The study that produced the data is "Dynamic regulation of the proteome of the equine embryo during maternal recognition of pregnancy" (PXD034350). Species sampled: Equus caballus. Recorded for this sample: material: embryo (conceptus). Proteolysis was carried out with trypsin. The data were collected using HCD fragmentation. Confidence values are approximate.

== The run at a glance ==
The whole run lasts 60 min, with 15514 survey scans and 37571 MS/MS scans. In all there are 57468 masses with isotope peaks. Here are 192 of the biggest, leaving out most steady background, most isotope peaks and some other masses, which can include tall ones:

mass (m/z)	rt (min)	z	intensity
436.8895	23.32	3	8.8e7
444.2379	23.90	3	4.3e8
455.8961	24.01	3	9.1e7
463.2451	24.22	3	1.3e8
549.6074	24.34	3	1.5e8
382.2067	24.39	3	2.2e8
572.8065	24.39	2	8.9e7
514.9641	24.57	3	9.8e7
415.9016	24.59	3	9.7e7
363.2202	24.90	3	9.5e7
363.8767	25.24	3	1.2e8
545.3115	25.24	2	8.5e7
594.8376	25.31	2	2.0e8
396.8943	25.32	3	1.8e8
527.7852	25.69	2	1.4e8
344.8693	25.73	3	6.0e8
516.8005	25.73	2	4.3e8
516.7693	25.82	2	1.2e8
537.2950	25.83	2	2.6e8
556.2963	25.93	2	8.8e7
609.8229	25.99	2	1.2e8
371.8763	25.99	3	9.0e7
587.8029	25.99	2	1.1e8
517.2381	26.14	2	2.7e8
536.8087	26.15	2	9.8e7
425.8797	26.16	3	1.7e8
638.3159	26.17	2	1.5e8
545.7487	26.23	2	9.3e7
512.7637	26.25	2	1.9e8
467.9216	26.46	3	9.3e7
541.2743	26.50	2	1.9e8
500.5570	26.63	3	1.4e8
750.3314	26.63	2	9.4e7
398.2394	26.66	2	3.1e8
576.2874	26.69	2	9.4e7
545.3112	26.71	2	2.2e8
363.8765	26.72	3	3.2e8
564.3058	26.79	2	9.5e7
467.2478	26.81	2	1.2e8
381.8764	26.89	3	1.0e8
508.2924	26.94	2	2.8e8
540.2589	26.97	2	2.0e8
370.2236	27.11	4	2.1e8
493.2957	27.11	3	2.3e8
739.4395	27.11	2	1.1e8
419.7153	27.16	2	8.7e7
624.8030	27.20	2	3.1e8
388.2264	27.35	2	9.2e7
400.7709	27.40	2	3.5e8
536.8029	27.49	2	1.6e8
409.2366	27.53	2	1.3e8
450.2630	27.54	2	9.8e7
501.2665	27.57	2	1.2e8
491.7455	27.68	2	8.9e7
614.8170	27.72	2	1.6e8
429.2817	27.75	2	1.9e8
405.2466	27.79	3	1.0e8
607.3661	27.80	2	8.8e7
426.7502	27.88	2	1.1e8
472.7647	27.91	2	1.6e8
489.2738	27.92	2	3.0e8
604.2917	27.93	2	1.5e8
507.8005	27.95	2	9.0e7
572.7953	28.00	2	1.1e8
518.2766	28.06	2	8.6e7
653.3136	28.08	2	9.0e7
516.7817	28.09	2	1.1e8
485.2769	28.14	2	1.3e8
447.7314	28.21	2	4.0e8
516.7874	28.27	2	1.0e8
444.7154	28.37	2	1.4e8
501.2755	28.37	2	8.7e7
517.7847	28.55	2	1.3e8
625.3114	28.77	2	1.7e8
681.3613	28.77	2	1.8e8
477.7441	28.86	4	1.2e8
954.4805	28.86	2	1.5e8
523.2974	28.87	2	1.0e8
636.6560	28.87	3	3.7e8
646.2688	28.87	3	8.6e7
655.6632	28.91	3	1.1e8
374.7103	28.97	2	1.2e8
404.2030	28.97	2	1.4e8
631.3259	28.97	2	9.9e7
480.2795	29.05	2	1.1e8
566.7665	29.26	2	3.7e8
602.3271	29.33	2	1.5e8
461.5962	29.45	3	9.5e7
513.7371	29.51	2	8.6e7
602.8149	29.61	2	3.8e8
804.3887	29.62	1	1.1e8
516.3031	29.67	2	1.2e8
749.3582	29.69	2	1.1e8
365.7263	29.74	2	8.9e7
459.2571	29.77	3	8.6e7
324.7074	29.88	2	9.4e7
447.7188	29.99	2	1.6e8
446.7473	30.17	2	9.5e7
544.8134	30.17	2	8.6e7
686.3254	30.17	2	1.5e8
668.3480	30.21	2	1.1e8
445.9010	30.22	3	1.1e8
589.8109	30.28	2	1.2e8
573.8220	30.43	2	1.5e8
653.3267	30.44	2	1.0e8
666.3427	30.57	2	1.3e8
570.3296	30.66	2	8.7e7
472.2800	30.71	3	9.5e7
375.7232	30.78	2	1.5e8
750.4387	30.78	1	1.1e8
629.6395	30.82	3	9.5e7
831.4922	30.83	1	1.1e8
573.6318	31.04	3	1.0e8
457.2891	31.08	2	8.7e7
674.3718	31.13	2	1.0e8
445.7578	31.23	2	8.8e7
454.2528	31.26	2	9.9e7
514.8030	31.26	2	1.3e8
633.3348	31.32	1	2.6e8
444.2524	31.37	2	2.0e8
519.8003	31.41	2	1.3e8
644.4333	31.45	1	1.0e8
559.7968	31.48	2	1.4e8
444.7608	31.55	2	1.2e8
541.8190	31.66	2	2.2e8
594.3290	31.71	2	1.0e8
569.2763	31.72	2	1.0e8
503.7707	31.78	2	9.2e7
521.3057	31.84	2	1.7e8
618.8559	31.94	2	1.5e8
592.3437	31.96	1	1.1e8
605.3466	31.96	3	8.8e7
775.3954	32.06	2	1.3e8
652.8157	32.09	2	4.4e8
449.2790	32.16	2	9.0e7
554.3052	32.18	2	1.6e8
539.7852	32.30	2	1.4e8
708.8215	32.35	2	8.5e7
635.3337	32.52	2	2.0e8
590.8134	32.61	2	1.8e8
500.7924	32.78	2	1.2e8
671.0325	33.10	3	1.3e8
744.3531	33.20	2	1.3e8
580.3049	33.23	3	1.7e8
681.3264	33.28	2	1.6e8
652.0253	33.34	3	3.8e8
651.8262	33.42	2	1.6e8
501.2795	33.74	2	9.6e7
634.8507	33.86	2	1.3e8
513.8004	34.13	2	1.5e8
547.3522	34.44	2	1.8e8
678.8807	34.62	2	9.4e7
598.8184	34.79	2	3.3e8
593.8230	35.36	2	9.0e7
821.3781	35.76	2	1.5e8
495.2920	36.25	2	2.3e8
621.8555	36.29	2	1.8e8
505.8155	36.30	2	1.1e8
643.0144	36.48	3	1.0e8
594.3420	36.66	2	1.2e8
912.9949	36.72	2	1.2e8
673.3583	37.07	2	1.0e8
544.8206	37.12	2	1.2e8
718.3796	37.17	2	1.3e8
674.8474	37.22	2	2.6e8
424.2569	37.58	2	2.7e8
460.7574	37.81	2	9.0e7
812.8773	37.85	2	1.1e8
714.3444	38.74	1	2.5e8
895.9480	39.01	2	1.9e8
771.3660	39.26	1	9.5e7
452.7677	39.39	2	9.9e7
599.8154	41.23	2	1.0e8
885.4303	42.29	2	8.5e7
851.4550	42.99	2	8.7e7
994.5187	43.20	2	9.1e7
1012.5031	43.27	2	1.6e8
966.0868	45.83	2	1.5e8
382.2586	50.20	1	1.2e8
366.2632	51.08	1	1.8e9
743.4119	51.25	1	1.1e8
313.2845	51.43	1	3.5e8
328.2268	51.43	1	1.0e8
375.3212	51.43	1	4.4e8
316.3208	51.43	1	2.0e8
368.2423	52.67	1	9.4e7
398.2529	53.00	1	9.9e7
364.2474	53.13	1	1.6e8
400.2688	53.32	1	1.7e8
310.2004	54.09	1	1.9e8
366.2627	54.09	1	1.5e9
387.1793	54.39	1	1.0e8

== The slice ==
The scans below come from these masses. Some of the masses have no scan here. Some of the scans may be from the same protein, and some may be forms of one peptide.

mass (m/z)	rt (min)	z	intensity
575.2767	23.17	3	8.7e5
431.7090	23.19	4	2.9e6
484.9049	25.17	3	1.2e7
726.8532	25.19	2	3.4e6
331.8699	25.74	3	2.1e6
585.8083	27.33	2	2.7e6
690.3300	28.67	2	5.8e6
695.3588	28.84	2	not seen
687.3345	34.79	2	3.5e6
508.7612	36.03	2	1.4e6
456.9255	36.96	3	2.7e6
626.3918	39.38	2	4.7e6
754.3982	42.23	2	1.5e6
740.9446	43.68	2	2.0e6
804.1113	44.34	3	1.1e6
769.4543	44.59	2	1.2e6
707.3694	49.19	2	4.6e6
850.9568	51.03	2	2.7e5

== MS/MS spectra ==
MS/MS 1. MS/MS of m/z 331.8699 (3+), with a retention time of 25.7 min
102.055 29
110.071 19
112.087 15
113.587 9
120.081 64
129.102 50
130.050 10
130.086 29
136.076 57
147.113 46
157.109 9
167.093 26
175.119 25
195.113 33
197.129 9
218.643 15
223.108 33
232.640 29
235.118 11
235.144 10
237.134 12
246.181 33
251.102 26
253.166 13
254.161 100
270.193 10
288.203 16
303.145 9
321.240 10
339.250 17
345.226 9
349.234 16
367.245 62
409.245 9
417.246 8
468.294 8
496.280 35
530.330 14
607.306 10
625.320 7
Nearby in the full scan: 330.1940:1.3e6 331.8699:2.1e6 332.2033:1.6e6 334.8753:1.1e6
Plausible peptides:
1) RIH[+57.0215]LELR 40%
Source protein: Acidic leucine-rich nuclear phosphoprotein 32 family member (ANP32A, A0A9L0TNQ3), if the peptide is right
Annotation: {"232.64": "b3++", "102.06": "imm(E)", "175.12": "y1+", "110.07": "imm(H)", "288.20": "y2+", "112.09": "imm(R-NH3)", "530.33": "y4+", "253.17": "b2-NH3+", "270.19": "b2+", "157.11": "y1-H2O+", "417.25": "y3+"}

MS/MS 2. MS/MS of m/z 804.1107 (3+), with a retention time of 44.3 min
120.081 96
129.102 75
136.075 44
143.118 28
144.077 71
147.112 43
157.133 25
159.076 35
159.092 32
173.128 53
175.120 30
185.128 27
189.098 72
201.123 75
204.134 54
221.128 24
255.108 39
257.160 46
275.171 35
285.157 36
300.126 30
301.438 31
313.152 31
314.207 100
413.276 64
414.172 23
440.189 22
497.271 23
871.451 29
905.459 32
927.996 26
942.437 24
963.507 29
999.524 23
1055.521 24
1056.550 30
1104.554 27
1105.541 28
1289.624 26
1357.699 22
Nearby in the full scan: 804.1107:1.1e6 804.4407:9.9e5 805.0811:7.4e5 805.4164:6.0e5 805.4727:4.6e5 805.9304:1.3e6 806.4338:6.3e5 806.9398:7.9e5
Plausible peptides: no reliable match

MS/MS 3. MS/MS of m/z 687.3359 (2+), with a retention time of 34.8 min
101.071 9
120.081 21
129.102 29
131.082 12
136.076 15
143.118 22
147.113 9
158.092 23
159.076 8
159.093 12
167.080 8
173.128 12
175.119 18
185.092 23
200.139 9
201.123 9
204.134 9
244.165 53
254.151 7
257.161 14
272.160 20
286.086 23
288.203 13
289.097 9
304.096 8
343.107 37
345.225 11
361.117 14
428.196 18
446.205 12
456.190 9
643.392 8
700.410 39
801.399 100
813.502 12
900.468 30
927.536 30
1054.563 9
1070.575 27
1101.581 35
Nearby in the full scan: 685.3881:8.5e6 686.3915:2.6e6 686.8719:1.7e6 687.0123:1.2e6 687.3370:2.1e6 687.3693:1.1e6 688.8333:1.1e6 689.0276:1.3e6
Plausible peptides: no confident match

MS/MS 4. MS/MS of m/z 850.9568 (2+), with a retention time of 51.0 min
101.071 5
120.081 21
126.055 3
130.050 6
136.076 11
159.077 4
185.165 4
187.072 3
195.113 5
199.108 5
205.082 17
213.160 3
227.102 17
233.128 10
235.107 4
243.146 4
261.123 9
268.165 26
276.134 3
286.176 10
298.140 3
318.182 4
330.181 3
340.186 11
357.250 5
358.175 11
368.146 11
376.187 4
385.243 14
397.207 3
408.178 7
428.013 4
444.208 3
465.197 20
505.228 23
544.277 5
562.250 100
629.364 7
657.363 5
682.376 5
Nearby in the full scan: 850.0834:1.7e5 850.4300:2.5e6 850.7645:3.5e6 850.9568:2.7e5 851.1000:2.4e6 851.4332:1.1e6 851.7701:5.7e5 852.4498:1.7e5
Plausible peptides: no confident match

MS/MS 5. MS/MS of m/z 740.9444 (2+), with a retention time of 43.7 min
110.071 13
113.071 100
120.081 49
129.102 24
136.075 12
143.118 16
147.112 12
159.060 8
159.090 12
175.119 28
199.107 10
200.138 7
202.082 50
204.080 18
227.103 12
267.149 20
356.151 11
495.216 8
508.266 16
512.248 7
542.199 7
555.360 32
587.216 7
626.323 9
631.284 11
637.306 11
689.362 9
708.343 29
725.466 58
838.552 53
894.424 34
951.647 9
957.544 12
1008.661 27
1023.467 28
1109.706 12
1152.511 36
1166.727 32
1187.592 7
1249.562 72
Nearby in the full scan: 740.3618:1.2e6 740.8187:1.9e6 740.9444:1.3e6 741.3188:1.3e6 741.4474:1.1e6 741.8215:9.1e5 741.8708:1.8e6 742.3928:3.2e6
Plausible peptides:
1) SNIGTGILGLPLAVR 99%
Source protein: Solute carrier family 36 member 2 (SLC36A2, F6RY40)
Annotation: {"725.47": "y7+", "838.55": "y8+", "202.08": "b2+", "555.36": "y5+", "1166.73": "y12+", "175.12": "y1+", "1008.66": "y10+", "1109.71": "y11+", "626.32": "b7-NH3+", "951.65": "y9+", "512.25": "b6-H2O+"}

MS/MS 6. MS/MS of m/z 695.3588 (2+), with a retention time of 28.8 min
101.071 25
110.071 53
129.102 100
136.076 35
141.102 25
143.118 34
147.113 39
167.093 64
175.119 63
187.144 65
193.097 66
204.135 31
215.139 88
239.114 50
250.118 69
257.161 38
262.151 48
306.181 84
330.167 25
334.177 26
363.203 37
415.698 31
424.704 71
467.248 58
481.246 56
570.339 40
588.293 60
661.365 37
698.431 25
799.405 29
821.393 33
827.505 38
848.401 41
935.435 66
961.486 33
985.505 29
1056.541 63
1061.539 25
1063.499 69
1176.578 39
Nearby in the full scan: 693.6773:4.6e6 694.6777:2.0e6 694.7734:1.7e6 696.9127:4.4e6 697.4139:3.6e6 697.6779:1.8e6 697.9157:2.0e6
Plausible peptides:
1) [+57.0215]-YIASVQGSAPSPR 35%
Source protein: E3 SUMO-protein ligase RanBP2 (RANBP2, F6RGL2), if the peptide is right
Annotation: {"306.18": "a2+", "193.10": "a1+", "175.12": "y1+", "1056.54": "y11+", "136.08": "imm(Y)", "985.51": "y10+", "799.41": "y8+", "334.18": "b2+", "101.07": "imm(Q)"}

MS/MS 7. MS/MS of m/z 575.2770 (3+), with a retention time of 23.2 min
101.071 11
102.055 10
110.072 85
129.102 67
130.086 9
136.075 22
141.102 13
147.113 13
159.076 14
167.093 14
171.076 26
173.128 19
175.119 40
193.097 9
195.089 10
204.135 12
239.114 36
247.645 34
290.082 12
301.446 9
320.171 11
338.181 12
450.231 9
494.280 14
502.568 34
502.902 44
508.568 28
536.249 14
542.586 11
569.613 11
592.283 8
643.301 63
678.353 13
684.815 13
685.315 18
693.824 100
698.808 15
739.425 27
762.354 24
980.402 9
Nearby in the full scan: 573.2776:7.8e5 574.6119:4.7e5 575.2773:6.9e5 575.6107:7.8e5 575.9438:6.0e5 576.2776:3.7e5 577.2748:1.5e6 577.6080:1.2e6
Plausible peptides:
1) VTHTGQAYGAEDYRR 90%
Source protein: NADH dehydrogenase [ubiquinone] iron-sulfur protein 6, mitochondrial (NDUFS6, F6XVS1)
Annotation: {"693.82": "y12++", "110.07": "imm(H)", "643.30": "y11++", "175.12": "y1+", "239.11": "internal-TH", "247.65": "y3++", "508.57": "y13+++", "762.35": "y13++", "136.08": "imm(Y)", "173.13": "a2+", "685.32": "y12-NH3++", "159.08": "internal-TG", "494.28": "y3+", "684.82": "y12-H2O++", "338.18": "b3+", "101.07": "imm(Q)", "320.17": "b3-H2O+", "102.06": "imm(E)", "592.28": "y4-NH3+"}

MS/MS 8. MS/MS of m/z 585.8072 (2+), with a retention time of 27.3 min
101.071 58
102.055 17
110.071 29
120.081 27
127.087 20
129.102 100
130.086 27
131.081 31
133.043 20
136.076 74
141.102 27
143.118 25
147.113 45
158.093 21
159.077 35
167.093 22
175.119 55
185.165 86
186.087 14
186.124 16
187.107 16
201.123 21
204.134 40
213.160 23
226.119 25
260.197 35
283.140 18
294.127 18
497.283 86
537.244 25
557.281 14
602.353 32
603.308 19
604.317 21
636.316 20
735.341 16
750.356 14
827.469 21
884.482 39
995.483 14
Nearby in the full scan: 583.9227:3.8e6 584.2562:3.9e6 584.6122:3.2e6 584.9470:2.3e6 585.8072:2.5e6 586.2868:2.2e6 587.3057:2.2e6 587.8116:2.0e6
Plausible peptides:
1) SAQGPQGAVDLK 99%
Source protein: Solute carrier family 36 member 2 (SLC36A2, F6RY40)
Annotation: {"129.10": "y1-H2O+", "101.07": "imm(Q)", "147.11": "y1+", "884.48": "y9+", "260.20": "y2+", "159.08": "b2+", "602.35": "y6+", "131.08": "a2+", "130.09": "y1-NH3+", "827.47": "y8+", "283.14": "internal-QGP"}

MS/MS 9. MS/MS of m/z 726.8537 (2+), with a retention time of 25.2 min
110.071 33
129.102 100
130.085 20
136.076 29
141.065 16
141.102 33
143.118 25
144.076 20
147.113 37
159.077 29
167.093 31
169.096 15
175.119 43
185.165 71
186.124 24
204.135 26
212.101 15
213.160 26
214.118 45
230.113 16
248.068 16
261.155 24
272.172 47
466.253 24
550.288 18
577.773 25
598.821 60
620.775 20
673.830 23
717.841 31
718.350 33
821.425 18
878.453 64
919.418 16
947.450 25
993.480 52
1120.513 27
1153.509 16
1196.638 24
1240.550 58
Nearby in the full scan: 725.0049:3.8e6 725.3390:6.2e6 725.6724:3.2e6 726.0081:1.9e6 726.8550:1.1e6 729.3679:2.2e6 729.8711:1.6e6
Plausible peptides:
1) VISC[+57.0215]DGGGGALGHPR 99%
Source protein: NADH dehydrogenase [ubiquinone] iron-sulfur protein 6, mitochondrial (NDUFS6, F6XVS1)
Annotation: {"185.17": "a2+", "878.45": "y10+", "1240.55": "y13+", "993.48": "y11+", "272.17": "y2+", "175.12": "y1+", "110.07": "imm(H)", "718.35": "p-NH3++", "717.84": "p-H2O++", "213.16": "b2+", "466.25": "y4+", "620.78": "y13++", "821.43": "y9+", "248.07": "internal-SC[+57.0215]", "1153.51": "y12+"}

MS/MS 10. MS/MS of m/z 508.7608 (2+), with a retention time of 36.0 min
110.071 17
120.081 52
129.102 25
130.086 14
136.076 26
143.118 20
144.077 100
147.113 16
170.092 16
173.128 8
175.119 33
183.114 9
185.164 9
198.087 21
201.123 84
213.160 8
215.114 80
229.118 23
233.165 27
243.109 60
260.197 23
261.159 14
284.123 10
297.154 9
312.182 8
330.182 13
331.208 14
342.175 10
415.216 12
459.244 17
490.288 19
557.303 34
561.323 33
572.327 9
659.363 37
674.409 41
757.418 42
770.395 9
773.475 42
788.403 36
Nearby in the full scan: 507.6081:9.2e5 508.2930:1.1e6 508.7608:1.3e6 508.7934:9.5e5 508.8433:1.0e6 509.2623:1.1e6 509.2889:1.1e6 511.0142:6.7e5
Plausible peptides:
1) DLESLFHR 99%
Source protein: Lamin-B2 (LMNB2, A0A3Q2HU54)
Annotation: {"201.12": "a2+", "120.08": "imm(F)", "659.36": "y5+", "788.40": "y6+", "175.12": "y1+", "229.12": "b2+", "110.07": "imm(H)", "459.24": "y3+", "330.18": "y5++", "572.33": "y4+", "770.40": "y6-H2O+", "312.18": "y2+"}

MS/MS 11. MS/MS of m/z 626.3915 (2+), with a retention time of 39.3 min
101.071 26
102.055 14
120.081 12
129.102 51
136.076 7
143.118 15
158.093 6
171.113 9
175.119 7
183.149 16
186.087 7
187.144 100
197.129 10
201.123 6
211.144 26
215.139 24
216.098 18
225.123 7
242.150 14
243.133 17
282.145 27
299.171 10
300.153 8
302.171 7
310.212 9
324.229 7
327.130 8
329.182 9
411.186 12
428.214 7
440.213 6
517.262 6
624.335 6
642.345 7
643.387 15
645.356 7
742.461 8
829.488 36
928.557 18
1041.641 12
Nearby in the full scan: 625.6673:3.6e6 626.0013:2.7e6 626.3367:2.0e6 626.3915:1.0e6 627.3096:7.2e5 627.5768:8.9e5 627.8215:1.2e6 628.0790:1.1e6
Plausible peptides:
1) LPLVSVALVQGR 99%
Source protein: Ethylmalonyl-CoA decarboxylase (ECHDC1, A0A3Q2ICQ1)
Annotation: {"829.49": "y8+", "211.14": "b2+", "101.07": "imm(Q)", "928.56": "y9+", "183.15": "a2+", "643.39": "y6+", "1041.64": "y10+", "310.21": "internal-PLV", "742.46": "y7+", "324.23": "b3+", "175.12": "y1+", "158.09": "y1-NH3+"}

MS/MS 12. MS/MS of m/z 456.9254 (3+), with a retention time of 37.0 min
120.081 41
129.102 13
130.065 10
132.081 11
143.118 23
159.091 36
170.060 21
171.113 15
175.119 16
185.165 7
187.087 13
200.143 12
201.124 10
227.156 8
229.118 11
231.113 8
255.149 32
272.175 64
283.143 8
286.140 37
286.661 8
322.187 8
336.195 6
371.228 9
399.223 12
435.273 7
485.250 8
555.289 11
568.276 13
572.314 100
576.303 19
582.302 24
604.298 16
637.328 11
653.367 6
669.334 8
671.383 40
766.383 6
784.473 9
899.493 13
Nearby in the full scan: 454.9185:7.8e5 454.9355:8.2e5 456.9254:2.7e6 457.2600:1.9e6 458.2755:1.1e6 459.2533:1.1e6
Plausible peptides:
1) WIGLDLVN[+0.9840]GKPR 85%
Source protein: T-complex protein 1 subunit alpha (TCP1, A0A3Q2HLJ5)
Annotation: {"572.31": "y5+", "272.18": "y2+", "671.38": "y6+", "286.14": "internal-GLD", "159.09": "imm(W)", "143.12": "internal-IG-CO", "175.12": "y1+", "171.11": "internal-IG", "899.49": "y8+", "399.22": "internal-IGLD", "555.29": "y5-NH3+", "229.12": "internal-LD", "201.12": "internal-LD-CO", "784.47": "y7+", "286.66": "y5++", "336.20": "y6++"}

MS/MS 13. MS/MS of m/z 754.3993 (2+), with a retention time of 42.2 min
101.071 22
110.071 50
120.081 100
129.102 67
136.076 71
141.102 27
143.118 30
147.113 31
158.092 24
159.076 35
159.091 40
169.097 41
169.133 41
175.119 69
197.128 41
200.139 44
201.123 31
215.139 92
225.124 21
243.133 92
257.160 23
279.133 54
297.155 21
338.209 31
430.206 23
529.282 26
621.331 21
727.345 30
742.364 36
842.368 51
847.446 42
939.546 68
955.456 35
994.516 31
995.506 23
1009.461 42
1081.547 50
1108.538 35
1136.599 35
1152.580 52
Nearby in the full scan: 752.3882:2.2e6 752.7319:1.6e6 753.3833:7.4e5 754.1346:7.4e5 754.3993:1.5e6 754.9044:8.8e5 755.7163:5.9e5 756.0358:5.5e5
Plausible peptides:
1) ELLASFDSALQSVK 90%
Source protein: E3 SUMO-protein ligase RanBP2 (RANBP2, F6RGL2)
Annotation: {"120.08": "imm(F)", "215.14": "a2+", "243.13": "b2+", "129.10": "y1-H2O+", "1152.58": "y11+", "1081.55": "y10+", "847.45": "y8+", "147.11": "y1+", "338.21": "b3-H2O+", "994.52": "y9+", "101.07": "imm(Q)", "225.12": "b2-H2O+"}

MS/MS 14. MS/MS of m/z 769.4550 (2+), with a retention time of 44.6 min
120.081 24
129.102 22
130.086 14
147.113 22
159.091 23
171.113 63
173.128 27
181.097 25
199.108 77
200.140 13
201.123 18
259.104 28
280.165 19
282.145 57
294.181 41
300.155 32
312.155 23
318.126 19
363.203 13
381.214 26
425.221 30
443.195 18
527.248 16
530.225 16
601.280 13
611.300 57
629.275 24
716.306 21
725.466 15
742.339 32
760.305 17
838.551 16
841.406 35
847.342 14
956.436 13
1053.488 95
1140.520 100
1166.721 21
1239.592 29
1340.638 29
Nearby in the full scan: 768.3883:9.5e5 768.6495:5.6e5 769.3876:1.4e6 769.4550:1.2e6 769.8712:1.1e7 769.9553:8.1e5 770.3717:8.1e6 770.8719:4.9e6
Plausible peptides:
1) [+57.0215]-SNIGTGILGLPLAVR 35%
Source protein: Solute carrier family 36 member 2 (SLC36A2, F6RY40), if the peptide is right
Annotation: {"259.10": "b2+", "1166.72": "y12+", "838.55": "y8+", "725.47": "y7+"}

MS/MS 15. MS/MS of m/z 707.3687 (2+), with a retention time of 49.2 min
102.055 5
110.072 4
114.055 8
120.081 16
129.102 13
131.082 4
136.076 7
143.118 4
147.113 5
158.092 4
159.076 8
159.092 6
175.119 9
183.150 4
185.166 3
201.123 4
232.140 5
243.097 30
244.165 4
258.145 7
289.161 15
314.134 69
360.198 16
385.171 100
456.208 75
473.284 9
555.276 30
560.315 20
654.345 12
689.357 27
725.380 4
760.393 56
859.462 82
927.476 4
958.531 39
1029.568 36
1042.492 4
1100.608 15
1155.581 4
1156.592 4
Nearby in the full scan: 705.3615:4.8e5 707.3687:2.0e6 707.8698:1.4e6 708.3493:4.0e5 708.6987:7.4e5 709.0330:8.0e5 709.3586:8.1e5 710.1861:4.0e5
Plausible peptides:
1) [+42.0106]-AEAAAVVAESLAGGR 99%
Source protein: Exosome complex component RRP40 (EXOSC3, A0A3Q2H9D7)
Annotation: {"385.17": "b4+", "859.46": "y9+", "456.21": "b5+", "314.13": "b3+", "760.39": "y8+", "958.53": "y10+", "1029.57": "y11+", "555.28": "b6+", "243.10": "b2+", "689.36": "y7+", "560.32": "y6+", "360.20": "y4+", "289.16": "y3+", "1100.61": "y12+", "654.35": "b7+", "175.12": "y1+", "473.28": "y5+", "114.06": "b1+", "102.06": "imm(E)", "232.14": "y2+", "158.09": "y1-NH3+", "725.38": "b8+", "201.12": "internal-SL"}

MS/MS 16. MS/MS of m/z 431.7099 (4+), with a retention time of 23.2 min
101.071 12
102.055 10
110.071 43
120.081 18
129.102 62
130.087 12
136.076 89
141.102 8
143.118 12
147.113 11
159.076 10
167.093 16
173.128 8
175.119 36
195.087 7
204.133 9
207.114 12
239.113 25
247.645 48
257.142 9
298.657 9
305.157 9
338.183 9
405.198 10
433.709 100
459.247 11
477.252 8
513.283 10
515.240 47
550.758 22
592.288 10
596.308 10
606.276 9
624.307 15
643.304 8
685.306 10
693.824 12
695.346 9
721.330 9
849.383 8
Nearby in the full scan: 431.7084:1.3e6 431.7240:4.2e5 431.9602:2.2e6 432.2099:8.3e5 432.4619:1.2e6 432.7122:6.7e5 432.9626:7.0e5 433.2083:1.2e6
Same neutral mass as scan 7, in a different charge state and at about the same time. Recurring here: scan 7's b3+, y1+, y3++, y11++ and y12++.
Plausible peptides:
1) VTHTGQAYGAEDYRR 99%
Source protein: NADH dehydrogenase [ubiquinone] iron-sulfur protein 6, mitochondrial (NDUFS6, F6XVS1)
Annotation: {"433.71": "y7++", "136.08": "imm(Y)", "247.65": "y3++", "515.24": "y8++", "110.07": "imm(H)", "175.12": "y1+", "239.11": "internal-TH", "550.76": "y9++", "624.31": "b6+", "101.07": "imm(Q)", "693.82": "y12++", "405.20": "y6++", "592.29": "y4-NH3+", "159.08": "internal-TG", "102.06": "imm(E)", "685.31": "y12-NH3++", "338.18": "b3+", "695.35": "b7+", "305.16": "y4++", "606.28": "y10-NH3++", "721.33": "y5-NH3+", "173.13": "a2+", "477.25": "y3-NH3+", "643.30": "y11++", "849.38": "y7-NH3+"}

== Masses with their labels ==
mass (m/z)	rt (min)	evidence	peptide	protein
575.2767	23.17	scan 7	VTHTGQAYGAEDYRR	NDUFS6
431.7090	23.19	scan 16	VTHTGQAYGAEDYRR	NDUFS6
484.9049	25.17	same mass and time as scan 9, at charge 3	VISC[+57.0215]DGGGGALGHPR	NDUFS6
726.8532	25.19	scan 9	VISC[+57.0215]DGGGGALGHPR	NDUFS6
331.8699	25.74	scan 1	RIH[+57.0215]LELR (only a guess)	ANP32A, if the peptide is right
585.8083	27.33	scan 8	SAQGPQGAVDLK	SLC36A2
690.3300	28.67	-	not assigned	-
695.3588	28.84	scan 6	[+57.0215]-YIASVQGSAPSPR (only a guess)	RANBP2, if the peptide is right
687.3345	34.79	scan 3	not assigned	-
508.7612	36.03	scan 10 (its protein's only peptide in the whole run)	DLESLFHR	LMNB2 (rests on one peptide)
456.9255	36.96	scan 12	WIGLDLVN[+0.9840]GKPR	TCP1
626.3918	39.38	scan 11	LPLVSVALVQGR	ECHDC1
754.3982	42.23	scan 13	ELLASFDSALQSVK	RANBP2
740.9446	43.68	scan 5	SNIGTGILGLPLAVR	SLC36A2
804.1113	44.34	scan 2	not assigned	-
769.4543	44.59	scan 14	[+57.0215]-SNIGTGILGLPLAVR (only a guess)	SLC36A2, if the peptide is right
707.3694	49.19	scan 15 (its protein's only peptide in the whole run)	[+42.0106]-AEAAAVVAESLAGGR	EXOSC3 (rests on one peptide)
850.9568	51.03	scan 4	not assigned	-

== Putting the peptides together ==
- Scans 5 and 8: 2 peptides of Solute carrier family 36 member 2 (SLC36A2, F6RY40). These scans cover residues 6-17 and 66-80 of its 483 residues. Scan 14 may belong here too.
- Scans 7, 9 and 16: 2 peptides of NADH dehydrogenase [ubiquinone] iron-sulfur protein 6, mitochondrial (NDUFS6, F6XVS1). These scans cover residues 172-186 and 217-231 of its 257 residues.